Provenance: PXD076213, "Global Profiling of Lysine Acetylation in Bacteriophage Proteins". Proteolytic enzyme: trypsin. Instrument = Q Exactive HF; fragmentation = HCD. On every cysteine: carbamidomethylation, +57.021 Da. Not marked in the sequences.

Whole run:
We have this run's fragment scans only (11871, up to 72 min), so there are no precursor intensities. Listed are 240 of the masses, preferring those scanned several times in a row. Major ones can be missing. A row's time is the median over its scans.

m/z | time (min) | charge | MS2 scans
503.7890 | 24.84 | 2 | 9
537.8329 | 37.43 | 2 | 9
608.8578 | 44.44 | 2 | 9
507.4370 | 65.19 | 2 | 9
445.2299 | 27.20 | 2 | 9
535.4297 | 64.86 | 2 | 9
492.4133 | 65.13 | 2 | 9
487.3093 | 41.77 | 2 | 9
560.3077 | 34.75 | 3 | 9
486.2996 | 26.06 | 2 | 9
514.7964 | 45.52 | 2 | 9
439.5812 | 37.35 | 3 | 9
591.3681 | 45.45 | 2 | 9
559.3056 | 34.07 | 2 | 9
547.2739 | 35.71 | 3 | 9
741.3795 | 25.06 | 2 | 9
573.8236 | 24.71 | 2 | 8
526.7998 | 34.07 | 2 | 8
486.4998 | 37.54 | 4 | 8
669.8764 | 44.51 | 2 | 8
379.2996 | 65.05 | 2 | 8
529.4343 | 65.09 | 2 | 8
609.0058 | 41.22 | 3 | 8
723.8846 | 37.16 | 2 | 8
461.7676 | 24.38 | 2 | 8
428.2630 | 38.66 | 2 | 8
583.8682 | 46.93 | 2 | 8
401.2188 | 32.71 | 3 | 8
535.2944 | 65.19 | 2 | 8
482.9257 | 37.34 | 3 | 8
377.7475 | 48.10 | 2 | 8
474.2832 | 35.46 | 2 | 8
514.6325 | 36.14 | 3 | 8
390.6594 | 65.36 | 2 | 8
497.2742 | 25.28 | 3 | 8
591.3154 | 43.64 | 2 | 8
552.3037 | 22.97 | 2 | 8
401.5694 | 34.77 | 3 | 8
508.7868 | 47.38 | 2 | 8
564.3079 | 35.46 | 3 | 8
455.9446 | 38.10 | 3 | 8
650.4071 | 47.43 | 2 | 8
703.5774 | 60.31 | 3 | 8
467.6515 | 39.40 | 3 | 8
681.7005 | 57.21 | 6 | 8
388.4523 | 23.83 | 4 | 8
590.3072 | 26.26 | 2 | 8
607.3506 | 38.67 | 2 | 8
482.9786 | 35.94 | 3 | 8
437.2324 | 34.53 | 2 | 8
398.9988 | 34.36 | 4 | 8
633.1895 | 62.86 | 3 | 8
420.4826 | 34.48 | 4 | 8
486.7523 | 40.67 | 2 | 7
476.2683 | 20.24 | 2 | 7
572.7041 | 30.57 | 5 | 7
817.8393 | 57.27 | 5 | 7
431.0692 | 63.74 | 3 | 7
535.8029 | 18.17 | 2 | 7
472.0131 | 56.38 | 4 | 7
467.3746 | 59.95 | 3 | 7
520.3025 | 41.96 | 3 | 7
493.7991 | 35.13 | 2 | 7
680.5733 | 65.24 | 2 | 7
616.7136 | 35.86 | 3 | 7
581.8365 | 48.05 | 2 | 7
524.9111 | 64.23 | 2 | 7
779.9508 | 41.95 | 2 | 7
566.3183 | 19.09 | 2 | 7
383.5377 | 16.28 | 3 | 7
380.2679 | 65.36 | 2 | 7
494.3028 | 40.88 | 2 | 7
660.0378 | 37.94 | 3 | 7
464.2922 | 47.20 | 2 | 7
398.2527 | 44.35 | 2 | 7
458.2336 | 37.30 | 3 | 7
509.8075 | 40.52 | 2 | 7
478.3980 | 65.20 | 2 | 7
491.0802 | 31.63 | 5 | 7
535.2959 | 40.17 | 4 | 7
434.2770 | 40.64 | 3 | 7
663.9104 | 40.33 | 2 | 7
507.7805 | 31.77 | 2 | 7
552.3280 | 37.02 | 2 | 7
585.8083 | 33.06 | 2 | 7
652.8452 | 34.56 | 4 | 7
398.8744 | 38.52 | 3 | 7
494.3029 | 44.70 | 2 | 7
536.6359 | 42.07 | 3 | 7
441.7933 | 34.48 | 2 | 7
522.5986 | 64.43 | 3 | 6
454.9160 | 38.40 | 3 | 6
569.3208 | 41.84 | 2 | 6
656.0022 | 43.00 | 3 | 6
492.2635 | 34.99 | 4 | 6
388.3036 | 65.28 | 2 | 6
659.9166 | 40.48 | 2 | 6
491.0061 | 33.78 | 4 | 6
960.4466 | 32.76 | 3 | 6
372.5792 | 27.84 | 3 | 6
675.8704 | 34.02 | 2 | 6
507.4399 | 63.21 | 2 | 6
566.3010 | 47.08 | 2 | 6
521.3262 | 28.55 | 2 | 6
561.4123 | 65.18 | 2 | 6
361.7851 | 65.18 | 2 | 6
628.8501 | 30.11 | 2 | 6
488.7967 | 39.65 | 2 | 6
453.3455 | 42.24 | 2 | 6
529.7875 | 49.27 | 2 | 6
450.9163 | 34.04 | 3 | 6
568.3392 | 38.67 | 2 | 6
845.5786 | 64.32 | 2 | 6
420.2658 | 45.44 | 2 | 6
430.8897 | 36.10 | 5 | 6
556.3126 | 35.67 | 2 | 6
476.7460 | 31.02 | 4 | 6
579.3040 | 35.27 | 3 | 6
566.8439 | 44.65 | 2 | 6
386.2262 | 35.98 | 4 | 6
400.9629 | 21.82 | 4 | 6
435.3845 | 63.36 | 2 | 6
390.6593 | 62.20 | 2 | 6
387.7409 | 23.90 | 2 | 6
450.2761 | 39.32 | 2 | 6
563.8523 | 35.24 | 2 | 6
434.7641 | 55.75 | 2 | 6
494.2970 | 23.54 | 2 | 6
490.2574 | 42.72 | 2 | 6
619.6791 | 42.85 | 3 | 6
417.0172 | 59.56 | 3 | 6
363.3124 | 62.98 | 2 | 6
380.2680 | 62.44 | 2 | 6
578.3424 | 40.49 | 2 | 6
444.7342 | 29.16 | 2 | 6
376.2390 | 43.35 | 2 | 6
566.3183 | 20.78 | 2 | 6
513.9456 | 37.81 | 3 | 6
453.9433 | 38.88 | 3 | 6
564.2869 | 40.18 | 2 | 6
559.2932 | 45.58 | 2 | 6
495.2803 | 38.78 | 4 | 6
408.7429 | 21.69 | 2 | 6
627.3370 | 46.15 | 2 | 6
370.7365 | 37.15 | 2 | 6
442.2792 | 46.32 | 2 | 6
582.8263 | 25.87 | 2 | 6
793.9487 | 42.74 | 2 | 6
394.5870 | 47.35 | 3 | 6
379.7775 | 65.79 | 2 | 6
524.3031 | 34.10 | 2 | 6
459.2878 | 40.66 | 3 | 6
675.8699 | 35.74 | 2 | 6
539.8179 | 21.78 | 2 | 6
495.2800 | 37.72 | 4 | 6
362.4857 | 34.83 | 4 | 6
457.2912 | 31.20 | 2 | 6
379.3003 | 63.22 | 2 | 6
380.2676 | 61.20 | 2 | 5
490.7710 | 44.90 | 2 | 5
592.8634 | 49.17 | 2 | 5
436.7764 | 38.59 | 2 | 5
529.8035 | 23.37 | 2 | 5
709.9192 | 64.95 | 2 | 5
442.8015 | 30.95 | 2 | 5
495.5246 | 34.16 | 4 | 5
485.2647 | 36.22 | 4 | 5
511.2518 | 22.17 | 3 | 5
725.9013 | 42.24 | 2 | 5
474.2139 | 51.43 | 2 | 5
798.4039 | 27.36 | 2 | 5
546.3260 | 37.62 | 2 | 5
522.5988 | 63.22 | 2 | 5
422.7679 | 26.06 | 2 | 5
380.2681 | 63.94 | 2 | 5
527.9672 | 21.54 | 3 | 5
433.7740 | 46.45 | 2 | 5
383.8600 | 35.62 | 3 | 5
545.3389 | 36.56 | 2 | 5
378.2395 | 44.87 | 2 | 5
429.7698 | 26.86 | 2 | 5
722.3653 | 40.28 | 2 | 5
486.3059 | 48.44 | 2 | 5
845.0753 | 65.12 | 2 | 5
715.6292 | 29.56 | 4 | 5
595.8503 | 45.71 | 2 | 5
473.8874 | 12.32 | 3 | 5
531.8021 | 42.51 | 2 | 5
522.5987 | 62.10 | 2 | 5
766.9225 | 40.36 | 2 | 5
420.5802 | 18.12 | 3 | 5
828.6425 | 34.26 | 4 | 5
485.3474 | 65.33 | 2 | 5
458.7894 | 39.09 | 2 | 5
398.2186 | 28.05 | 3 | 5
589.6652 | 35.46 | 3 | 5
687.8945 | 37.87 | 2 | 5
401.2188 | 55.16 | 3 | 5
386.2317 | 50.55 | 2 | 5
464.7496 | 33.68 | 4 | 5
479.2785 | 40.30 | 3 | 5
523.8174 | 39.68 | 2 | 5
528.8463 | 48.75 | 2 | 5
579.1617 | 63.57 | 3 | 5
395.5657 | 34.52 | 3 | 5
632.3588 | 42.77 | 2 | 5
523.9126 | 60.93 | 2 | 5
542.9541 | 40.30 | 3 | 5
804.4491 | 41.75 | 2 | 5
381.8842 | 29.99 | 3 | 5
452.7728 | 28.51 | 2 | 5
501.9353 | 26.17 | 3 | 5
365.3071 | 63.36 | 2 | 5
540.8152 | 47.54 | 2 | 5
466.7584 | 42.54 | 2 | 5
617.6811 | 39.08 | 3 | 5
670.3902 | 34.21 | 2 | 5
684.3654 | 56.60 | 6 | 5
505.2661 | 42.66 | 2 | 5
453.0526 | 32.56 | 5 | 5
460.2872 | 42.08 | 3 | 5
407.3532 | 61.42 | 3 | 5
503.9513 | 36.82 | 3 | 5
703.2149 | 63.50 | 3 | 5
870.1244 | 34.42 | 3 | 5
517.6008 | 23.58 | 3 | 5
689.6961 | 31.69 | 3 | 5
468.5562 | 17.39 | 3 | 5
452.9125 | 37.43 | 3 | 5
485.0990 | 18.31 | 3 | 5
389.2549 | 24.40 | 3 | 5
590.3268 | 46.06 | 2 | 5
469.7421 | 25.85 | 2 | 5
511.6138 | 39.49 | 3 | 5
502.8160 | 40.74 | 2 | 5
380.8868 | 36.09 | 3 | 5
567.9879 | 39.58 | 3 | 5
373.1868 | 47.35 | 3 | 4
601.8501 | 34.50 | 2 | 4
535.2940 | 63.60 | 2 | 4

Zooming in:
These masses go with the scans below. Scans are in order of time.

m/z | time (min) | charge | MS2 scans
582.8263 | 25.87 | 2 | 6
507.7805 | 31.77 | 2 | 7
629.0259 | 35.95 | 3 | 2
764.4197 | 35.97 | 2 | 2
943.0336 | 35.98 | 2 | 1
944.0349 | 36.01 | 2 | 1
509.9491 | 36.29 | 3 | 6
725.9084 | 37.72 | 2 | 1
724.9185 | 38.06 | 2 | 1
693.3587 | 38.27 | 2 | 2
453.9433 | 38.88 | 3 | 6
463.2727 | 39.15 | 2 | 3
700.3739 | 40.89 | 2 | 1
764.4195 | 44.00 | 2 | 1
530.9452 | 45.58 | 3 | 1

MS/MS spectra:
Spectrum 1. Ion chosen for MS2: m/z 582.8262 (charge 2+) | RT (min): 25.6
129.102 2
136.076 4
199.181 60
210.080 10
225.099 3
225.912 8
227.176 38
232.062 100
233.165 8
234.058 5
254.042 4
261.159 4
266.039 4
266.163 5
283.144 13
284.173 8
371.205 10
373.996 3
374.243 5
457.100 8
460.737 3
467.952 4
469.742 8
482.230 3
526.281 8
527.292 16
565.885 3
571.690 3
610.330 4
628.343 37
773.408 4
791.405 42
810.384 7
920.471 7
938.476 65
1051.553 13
Peptide candidates:
  ILFYTGVSHK: confident, 99%
Assignments:
938.476	y(8)
199.181	a(2)
791.405	y(7)
227.176	b(2)
628.343	y(6)
527.292	y(5)
1051.553	y(9)
371.205	y(3)
233.165	internal LF-CO
469.742	y(8)++
526.281	y(9)++
284.173	y(2)
920.471	y(8)-H2O
374.243	b(3)
266.163	y(2)-H2O
261.159	internal LF
610.330	y(6)-H2O
136.076	immonium Y
460.737	y(8)-H2O++
225.099	internal SH
129.102	y(1)-H2O

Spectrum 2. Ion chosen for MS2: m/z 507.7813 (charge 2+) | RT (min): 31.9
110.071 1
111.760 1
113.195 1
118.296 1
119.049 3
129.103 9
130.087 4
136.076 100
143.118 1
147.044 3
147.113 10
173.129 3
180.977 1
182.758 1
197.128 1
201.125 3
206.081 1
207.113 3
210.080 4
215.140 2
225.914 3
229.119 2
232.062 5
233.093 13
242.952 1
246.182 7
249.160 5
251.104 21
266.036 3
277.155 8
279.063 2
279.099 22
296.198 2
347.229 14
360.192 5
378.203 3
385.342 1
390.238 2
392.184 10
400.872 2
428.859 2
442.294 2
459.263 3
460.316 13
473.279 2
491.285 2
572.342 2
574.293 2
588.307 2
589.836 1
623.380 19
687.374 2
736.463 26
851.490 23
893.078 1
Peptide candidates:
  YDLYITVK: confident, 99%
Assignments:
136.076	immonium Y
736.463	y(6)
851.490	y(7)
279.099	b(2)
251.104	a(2)
623.380	y(5)
347.229	y(3)
460.316	y(4)
147.113	y(1)
392.184	b(3)
129.103	y(1)-H2O
277.155	internal LY
246.182	y(2)
360.192	internal YIT-H2O
249.160	internal LY-CO
130.087	y(1)-NH3
201.125	internal TV
378.203	internal YIT
173.129	internal TV-CO
229.119	internal DL
491.285	internal LYIT
215.140	internal IT
390.238	internal LYI
197.128	internal IT-H2O

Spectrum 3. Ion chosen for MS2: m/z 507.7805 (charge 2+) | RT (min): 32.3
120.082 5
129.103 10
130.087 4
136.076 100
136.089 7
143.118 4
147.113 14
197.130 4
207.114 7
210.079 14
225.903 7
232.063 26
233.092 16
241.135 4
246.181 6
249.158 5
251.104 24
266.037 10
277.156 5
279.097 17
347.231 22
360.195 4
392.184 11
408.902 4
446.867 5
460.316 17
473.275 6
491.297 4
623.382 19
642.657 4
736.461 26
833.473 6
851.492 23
Same precursor as scan 2 and at about the same time. Recurring here: that scan's b(3), y(1), y(2), y(3), y(4), y(5), y(6) and y(7).
Peptide candidates:
  YDLYITVK: confident, 99%
Assignments:
136.076	immonium Y
736.461	y(6)
251.104	a(2)
851.492	y(7)
347.231	y(3)
623.382	y(5)
279.097	b(2)
460.316	y(4)
147.113	y(1)
392.184	b(3)
129.103	y(1)-H2O
833.473	y(7)-H2O
246.181	y(2)
277.156	internal LY
130.087	y(1)-NH3

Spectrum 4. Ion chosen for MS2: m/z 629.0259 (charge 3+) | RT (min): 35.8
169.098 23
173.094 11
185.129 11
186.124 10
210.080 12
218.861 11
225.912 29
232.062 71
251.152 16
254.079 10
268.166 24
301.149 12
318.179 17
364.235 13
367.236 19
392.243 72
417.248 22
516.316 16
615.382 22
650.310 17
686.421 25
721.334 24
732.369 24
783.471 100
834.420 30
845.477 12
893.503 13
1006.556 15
Peptide candidates:
  LAQQYQLTGVPAVVVNGK: fairly confident, 90%
Assignments:
783.471	y(8)
392.243	y(8)++
686.421	y(7)
732.369	b(6)
268.166	internal VPA
169.098	internal PA
417.248	y(4)
615.382	y(6)
367.236	internal VPAV
318.179	y(3)
516.316	y(5)
301.149	y(3)-NH3
185.129	b(2)
186.124	y(2)-H2O

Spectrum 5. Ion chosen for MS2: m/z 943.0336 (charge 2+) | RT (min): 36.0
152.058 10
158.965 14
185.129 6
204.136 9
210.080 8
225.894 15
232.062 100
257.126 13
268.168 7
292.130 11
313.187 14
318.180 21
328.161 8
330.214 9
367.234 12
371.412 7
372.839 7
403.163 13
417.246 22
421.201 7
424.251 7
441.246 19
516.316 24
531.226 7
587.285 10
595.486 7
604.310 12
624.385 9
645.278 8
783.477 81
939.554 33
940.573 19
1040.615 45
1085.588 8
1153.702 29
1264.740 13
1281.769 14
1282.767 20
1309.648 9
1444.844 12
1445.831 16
The same neutral mass as scan 4, in a different charge state and at about the same time. Recurring here: scan 4's b(2), y(3), y(4), y(5) and y(8).
Peptide candidates:
  LAQQYQLTGVPAVVVNGK: confident, 99%
Assignments:
783.477	y(8)
1040.615	y(11)
939.554	y(10)
1153.702	y(12)
516.316	y(5)
417.246	y(4)
318.180	y(3)
1282.767	y(13) M+1
441.246	b(4)
313.187	b(3)
1281.769	y(13)
1264.740	y(13)-NH3
257.126	internal QQ
604.310	b(5)
367.234	internal VPAV
1444.844	y(14)
292.130	internal QY
587.285	b(5)-NH3
204.136	y(2)
328.161	internal AQQ
268.168	internal VPA
185.129	b(2)

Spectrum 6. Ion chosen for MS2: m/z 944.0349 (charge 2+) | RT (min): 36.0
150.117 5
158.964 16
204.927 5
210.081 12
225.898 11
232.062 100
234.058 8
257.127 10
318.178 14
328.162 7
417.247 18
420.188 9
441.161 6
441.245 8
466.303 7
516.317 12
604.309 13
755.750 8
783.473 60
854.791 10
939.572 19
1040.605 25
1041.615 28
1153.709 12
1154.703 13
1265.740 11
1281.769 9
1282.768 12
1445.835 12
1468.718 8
Peptide candidates:
  LAQQYQLTGVPAVVVNGK via the M+2 peak: confident, 99%
Assignments:
783.473	y(8)
1041.615	y(11) M+1
1040.605	y(11)
939.572	y(10)
417.247	y(4)
318.178	y(3)
1154.703	y(12) M+1
604.309	b(5)
516.317	y(5)
1153.709	y(12)
1282.768	y(13) M+1
420.188	internal QQY
1281.769	y(13)
441.245	b(4)
466.303	internal PAVVV
328.162	internal AQQ

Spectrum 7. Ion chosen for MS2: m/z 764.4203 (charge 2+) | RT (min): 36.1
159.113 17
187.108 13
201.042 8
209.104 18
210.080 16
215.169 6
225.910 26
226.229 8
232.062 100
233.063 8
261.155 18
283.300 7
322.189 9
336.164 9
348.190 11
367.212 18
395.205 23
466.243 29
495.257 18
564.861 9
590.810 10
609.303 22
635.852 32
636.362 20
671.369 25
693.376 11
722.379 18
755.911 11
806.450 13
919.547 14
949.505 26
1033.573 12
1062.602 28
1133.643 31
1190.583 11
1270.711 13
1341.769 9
Peptide candidates:
  SVAHALNILNFSNK: confident, 99%
Assignments:
635.852	y(11)++
1133.643	y(10)
466.243	b(5)
1062.602	y(9)
949.505	y(8)
671.369	y(12)++
395.205	b(4)
609.303	y(5)
495.257	y(4)
367.212	a(4)
209.104	internal AH
722.379	y(6)
261.155	y(2)
159.113	a(2)
919.547	b(9)
806.450	b(8)
1270.711	y(11)
187.108	b(2)
1033.573	b(10)
348.190	y(3)
693.376	b(7)
755.911	precursor-NH3++
322.189	internal HAL

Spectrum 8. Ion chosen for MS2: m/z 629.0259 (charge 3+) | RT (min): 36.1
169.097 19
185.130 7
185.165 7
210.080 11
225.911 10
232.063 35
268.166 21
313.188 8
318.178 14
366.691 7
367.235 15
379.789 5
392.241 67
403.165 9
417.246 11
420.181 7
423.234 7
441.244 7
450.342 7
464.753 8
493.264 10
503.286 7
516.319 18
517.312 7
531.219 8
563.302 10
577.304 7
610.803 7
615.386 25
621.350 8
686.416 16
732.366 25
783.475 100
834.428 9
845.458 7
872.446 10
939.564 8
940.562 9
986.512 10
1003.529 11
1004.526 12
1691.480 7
The same precursor as scan 4 and at about the same time. The peaks in common include that scan's b(6), y(3), y(4), y(5), y(6), y(7), y(8) and y(8)++.
Peptide candidates:
  LAQQYQLTGVPAVVVNGK: confident, 99%
Assignments:
783.475	y(8)
392.241	y(8)++
732.366	b(6)
615.386	y(6)
268.166	internal VPA
169.097	internal PA
516.319	y(5)
686.416	y(7)
367.235	internal VPAV
318.178	y(3)
1004.526	b(9) M+1
417.246	y(4)
1003.529	b(9)
986.512	b(9)-NH3
940.562	y(10) M+1
939.564	y(10)
313.188	b(3)
441.244	b(4)
845.458	b(7)
423.234	b(4)-H2O
185.130	b(2)

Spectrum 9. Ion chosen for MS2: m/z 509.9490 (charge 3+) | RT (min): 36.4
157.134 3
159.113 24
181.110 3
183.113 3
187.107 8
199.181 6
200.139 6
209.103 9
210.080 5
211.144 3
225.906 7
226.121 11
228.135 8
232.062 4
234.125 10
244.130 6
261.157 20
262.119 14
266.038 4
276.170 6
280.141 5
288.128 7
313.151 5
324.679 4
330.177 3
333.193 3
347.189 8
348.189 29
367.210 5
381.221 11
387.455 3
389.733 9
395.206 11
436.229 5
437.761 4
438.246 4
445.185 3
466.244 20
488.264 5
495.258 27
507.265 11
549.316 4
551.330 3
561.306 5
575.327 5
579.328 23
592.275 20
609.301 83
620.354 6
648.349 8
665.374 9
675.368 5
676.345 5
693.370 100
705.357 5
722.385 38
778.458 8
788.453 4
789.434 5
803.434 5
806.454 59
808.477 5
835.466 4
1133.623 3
Same neutral mass as scan 7, at another charge and at about the same time. Shared peaks include scan 7's b(5), b(7), b(8), y(2), y(3), y(4), y(5) and y(6).
Peptide candidates:
  SVAHALNILNFSNK: confident, 99%
Assignments:
693.370	b(7)
609.301	y(5)
806.454	b(8)
722.385	y(6)
348.189	y(3)
495.258	y(4)
159.113	a(2)
579.328	b(6)
261.157	y(2)
466.244	b(5)
592.275	y(5)-NH3
262.119	internal NF
395.206	b(4)
234.125	internal NF-CO
209.103	internal AH
665.374	a(7)
347.189	b(7)++
228.135	internal LN
187.107	b(2)
778.458	a(8)
244.130	y(2)-NH3
200.139	internal LN-CO
280.141	internal AHA
705.357	y(6)-NH3
367.210	a(4)
436.229	internal HALN
789.434	b(8)-NH3
676.345	b(7)-NH3
438.246	a(5)
835.466	y(7)
551.330	a(6)
330.177	y(3)-H2O
181.110	internal AH-CO

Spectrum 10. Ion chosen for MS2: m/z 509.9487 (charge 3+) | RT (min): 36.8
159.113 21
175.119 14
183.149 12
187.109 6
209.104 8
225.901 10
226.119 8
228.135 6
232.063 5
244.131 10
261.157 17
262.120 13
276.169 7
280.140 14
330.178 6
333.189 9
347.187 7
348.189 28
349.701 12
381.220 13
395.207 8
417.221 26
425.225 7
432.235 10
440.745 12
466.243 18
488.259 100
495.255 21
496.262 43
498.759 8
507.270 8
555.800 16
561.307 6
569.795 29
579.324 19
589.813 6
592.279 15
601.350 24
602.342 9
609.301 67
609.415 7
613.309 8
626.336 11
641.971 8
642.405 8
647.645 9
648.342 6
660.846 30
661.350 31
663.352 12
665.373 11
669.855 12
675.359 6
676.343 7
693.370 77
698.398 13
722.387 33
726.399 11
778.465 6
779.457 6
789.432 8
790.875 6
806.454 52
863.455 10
The same precursor as scan 9 and at about the same time. The peaks in common include that scan's b(7), b(7)++, b(8), y(2), y(3), y(4), y(5) and y(6).
Peptide candidates:
  SVAHALNILNFSNK: confident, 99%
Assignments:
693.370	b(7)
609.301	y(5)
806.454	b(8)
722.387	y(6)
348.189	y(3)
159.113	a(2)
495.255	y(4)
579.324	b(6)
466.243	b(5)
261.157	y(2)
592.279	y(5)-NH3
280.140	internal AHA
262.120	internal NF
665.373	a(7)
244.131	y(2)-NH3
395.207	b(4)
789.432	b(8)-NH3
209.104	internal AH
347.187	b(7)++
676.343	b(7)-NH3
675.359	b(7)-H2O
778.465	a(8)
187.109	b(2)
330.178	y(3)-H2O
228.135	internal LN

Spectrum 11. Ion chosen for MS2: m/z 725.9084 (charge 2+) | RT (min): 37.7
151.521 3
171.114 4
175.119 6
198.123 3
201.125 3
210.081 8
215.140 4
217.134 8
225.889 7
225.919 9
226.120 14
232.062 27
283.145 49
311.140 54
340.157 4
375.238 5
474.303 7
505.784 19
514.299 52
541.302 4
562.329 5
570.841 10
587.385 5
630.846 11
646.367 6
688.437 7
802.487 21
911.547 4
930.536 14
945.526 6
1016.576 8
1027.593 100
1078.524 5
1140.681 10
Peptide candidates:
  YFLPQNTIVTVR: confident, 99%
Assignments:
1027.593	y(9)
311.140	b(2)
514.299	y(9)++
283.145	a(2)
802.487	y(7)
505.784	y(9)-NH3++
930.536	y(8)
226.120	internal PQ
570.841	y(10)++
1140.681	y(10)
474.303	y(4)
688.437	y(6)
175.119	y(1)
375.238	y(3)
562.329	y(10)-NH3++
587.385	y(5)
215.140	internal TI
201.125	internal VT
198.123	internal PQ-CO

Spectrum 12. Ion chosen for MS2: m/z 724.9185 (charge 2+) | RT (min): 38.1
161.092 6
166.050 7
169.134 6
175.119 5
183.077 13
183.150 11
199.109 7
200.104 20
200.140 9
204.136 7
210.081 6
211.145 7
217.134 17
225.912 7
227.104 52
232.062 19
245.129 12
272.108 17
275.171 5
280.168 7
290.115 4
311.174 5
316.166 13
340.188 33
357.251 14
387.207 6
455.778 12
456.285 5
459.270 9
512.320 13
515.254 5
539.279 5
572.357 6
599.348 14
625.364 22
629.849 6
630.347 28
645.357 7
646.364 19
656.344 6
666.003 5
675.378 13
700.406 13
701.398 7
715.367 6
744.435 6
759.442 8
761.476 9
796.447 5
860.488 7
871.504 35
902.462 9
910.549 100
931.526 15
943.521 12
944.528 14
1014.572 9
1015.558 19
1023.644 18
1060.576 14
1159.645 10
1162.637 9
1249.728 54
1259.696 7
Peptide candidates:
  AQPELPIQIGGGIR: confident, 99%
Assignments:
910.549	y(9)
1249.728	y(12)
340.188	internal PEL
625.364	y(12)++
200.104	b(2)
1023.644	y(10)
183.077	b(2)-NH3
512.320	y(10)++
700.406	y(7)
455.778	y(9)++
459.270	y(5)
572.357	y(6)
539.279	b(5)
175.119	y(1)

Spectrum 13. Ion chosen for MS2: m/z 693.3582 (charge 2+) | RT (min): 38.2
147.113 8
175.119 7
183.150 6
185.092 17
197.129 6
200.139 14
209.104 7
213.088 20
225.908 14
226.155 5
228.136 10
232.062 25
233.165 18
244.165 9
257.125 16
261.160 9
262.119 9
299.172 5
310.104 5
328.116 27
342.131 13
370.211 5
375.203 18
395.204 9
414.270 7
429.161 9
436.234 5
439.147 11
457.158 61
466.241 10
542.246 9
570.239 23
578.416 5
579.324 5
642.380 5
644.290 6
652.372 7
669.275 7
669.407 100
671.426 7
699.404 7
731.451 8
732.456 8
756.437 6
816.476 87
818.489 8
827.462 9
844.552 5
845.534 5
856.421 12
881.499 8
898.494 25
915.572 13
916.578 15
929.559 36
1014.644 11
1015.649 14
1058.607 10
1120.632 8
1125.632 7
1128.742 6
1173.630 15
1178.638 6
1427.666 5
Peptide candidates:
  DPDEIFPGQVLR: confident, 99%
Assignments:
669.407	y(6)
816.476	y(7)
457.158	b(4)
929.559	y(8)
328.116	b(3)
570.239	b(5)
213.088	b(2)
233.165	internal IF-CO
185.092	a(2)
1173.630	y(10)
200.139	internal QV-CO
342.131	internal PDE
439.147	b(4)-H2O
1058.607	y(9)
228.136	internal QV
429.161	a(4)
542.246	a(5)
261.160	internal IF
175.119	y(1)
310.104	b(3)-H2O

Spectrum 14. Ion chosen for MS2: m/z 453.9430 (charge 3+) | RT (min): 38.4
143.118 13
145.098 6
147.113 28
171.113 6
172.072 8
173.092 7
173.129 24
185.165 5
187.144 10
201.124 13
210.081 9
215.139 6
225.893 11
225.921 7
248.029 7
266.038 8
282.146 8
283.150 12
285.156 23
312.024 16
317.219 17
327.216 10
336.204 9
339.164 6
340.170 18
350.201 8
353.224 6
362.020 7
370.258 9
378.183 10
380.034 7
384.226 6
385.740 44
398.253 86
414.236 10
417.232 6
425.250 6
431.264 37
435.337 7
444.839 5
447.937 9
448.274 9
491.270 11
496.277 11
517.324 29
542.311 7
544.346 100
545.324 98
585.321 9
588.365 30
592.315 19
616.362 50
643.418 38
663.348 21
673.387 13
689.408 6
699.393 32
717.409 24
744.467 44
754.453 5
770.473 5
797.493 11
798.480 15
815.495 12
Peptide candidates:
  RGIAFATVINGLK: confident, 99%
Assignments:
544.346	y(5)
545.324	b(5)
398.253	b(4)
616.362	b(6)
744.467	y(7)
643.418	y(6)
431.264	y(4)
699.393	b(7)-H2O
588.365	a(6)
517.324	a(5)
147.113	y(1)
717.409	b(7)
173.129	internal TV-CO
285.156	internal ING
317.219	y(3)
798.480	y(8)-NH3
143.118	internal GI-CO
201.124	internal TV
815.495	y(8)
797.493	y(8)-H2O
414.236	y(4)-NH3
327.216	b(3)
370.258	a(4)
448.274	precursor-NH3+++
447.937	precursor-H2O+++
350.201	b(7)-H2O++
172.072	internal NG
542.311	b(11)-NH3++
173.092	internal AT
384.226	internal VING
689.408	a(7)
171.113	internal GI
145.098	internal AT-CO

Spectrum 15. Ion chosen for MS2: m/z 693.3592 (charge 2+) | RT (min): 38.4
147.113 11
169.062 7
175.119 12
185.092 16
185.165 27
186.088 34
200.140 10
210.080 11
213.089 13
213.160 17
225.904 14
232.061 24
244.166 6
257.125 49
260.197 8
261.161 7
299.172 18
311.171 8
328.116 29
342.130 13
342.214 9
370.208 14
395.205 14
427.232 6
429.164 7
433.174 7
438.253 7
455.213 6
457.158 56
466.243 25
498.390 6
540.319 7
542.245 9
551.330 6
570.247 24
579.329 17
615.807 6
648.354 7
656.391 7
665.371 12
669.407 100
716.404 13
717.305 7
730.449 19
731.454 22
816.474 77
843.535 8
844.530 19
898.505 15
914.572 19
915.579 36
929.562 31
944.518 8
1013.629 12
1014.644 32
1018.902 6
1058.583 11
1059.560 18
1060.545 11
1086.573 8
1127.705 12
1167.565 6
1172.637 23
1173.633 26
The same precursor as scan 13 and at about the same time. Shared peaks include scan 13's b(3), b(4), b(5), y(1), y(6), y(7), y(8) and y(10).
Peptide candidates:
  DPDEIFPGQVLR: confident, 99%
Assignments:
669.407	y(6)
816.474	y(7)
457.158	b(4)
929.562	y(8)
328.116	b(3)
1173.633	y(10)
570.247	b(5)
185.092	a(2)
342.130	internal PDE
213.089	b(2)
175.119	y(1)
542.245	a(5)
429.164	a(4)
717.305	b(6)
455.213	internal PDEI

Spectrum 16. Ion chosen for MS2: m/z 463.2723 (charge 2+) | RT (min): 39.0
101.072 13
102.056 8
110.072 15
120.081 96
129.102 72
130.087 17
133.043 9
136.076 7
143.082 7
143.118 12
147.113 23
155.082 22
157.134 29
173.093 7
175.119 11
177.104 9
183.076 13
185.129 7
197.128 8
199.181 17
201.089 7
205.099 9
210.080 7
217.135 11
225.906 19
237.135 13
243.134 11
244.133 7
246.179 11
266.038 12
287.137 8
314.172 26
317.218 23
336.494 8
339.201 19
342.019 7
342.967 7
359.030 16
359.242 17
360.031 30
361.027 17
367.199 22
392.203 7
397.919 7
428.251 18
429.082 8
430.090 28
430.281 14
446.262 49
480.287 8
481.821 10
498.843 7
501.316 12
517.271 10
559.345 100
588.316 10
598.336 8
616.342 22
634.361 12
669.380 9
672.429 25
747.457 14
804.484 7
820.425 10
Peptide candidates:
  (pyro)-QAALLEAVK: confident, 99%
Assignments:
559.345	y(5)
129.102	y(1)-H2O
446.262	y(4)
314.172	internal LEA
672.429	y(6)
147.113	y(1)
317.218	y(3)
155.082	a(2)
367.199	b(4)
339.201	a(4)
428.251	y(4)-H2O
130.087	y(1)-NH3
101.072	immonium Q
183.076	b(2)
246.179	y(2)
480.287	b(5)
102.056	immonium E

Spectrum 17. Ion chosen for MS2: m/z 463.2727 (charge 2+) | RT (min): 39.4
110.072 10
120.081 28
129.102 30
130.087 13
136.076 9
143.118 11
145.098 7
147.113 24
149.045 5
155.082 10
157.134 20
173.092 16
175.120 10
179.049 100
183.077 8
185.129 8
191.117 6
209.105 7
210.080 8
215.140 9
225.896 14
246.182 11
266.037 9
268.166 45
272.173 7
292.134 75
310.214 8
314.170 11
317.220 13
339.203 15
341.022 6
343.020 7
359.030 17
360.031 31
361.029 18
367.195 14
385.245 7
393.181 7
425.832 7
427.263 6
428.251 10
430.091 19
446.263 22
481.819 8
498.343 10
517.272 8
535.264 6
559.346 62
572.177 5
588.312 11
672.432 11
The same precursor as scan 16 and at about the same time. Shared peaks include that scan's b(2), b(4), y(1), y(2), y(3), y(4), y(5) and y(6).
Peptide candidates:
  (pyro)-QAALLEAVK: confident, 99%
Assignments:
559.346	y(5)
129.102	y(1)-H2O
147.113	y(1)
446.263	y(4)
339.203	a(4)
367.195	b(4)
317.220	y(3)
130.087	y(1)-NH3
246.182	y(2)
672.432	y(6)
314.170	internal LEA
155.082	a(2)
428.251	y(4)-H2O
183.077	b(2)

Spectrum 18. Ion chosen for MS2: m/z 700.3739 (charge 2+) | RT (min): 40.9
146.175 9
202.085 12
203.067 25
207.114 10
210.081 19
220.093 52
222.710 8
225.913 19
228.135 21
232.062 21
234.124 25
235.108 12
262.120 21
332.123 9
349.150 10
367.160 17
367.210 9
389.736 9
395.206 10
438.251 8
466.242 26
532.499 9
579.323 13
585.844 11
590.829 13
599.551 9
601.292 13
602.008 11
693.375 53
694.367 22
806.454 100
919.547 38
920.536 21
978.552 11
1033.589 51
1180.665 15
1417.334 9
Against scan 10, this peptide measures about 128.09 Da lighter. Shared peaks include scan 10's b(4), b(5), b(6), b(7) and b(8). Shifted by that mass: that scan's y(3) to 220.093 (y(2) here), y(4) to 367.160 (y(3) here).
Peptide candidates:
  SVAHALNILNFSN: confident, 99%
Assignments:
806.454	b(8)
693.375	b(7)
220.093	y(2)
1033.589	b(10)
919.547	b(9)
466.242	b(5)
234.124	internal NF-CO
203.067	y(2)-NH3
228.135	internal LN
262.120	internal NF
367.160	y(3)
1180.665	b(11)
579.323	b(6)
590.829	b(11)++
235.108	internal FS
202.085	y(2)-H2O
207.114	internal FS-CO
395.206	b(4)
349.150	y(3)-H2O
367.210	a(4)
438.251	a(5)

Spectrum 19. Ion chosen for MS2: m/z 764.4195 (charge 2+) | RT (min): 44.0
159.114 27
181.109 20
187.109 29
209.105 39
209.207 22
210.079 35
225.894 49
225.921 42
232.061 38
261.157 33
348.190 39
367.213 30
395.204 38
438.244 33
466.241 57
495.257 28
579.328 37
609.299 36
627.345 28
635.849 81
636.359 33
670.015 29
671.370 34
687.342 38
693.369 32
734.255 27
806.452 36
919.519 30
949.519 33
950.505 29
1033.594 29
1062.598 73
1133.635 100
The same neutral mass as scan 10, in a different charge state, but 7 min later. The peaks in common include that scan's b(5), b(6), b(7), b(8), y(2), y(3), y(4) and y(5).
Peptide candidates:
  SVAHALNILNFSNK: confident, 99%
Assignments:
1133.635	y(10)
635.849	y(11)++
1062.598	y(9)
466.241	b(5)
209.105	internal AH
348.190	y(3)
395.204	b(4)
579.328	b(6)
609.299	y(5)
806.452	b(8)
671.370	y(12)++
949.519	y(8)
261.157	y(2)
438.244	a(5)
693.369	b(7)
367.213	a(4)
1033.594	b(10)
187.109	b(2)
495.257	y(4)
627.345	y(11)-NH3++
159.114	a(2)
181.109	internal AH-CO

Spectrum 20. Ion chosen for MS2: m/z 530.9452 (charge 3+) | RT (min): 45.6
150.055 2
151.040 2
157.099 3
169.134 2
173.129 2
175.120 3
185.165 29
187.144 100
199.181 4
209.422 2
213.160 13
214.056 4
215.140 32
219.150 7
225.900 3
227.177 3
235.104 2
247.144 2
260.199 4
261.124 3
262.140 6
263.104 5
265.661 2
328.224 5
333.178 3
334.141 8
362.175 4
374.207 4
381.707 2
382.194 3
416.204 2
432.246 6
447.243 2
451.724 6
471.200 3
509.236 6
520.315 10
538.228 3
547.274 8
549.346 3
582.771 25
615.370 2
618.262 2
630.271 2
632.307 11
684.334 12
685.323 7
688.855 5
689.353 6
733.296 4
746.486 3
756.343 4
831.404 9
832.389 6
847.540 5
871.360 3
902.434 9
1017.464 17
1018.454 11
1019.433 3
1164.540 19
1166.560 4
Peptide candidates:
  TLLVFDAFHDVADK: confident, 99%
Assignments:
187.144	a(2)
215.140	b(2)
185.165	internal LV-CO
582.771	y(10)++
1164.540	y(10)
1017.464	y(9)
213.160	internal LV
684.334	y(6)
632.307	y(11)++
831.404	y(7)
902.434	y(8)
547.274	y(5)
334.141	internal FDA
219.150	internal VF-CO
451.724	y(8)++
262.140	y(2)
509.236	y(9)++
689.353	y(12)++ M+1
432.246	y(4)
328.224	b(3)
263.104	internal FD
688.855	y(12)++
362.175	internal VFD
199.181	internal LL-CO
333.178	y(3)
227.177	internal LL
471.200	internal DAFH
416.204	y(7)++
247.144	internal VF

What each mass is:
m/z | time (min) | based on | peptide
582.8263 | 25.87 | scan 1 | ILFYTGVSHK
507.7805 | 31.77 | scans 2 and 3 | YDLYITVK
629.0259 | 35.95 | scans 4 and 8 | LAQQYQLTGVPAVVVNGK
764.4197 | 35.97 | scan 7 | SVAHALNILNFSNK
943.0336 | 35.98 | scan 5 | LAQQYQLTGVPAVVVNGK
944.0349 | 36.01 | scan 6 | LAQQYQLTGVPAVVVNGK via the M+2 peak
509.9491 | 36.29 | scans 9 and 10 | SVAHALNILNFSNK
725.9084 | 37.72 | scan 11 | YFLPQNTIVTVR
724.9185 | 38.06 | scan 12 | AQPELPIQIGGGIR
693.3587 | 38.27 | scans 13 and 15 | DPDEIFPGQVLR
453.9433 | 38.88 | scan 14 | RGIAFATVINGLK
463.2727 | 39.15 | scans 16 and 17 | (pyro)-QAALLEAVK
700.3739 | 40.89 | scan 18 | SVAHALNILNFSN
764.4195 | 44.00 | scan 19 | SVAHALNILNFSNK
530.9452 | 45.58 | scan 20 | TLLVFDAFHDVADK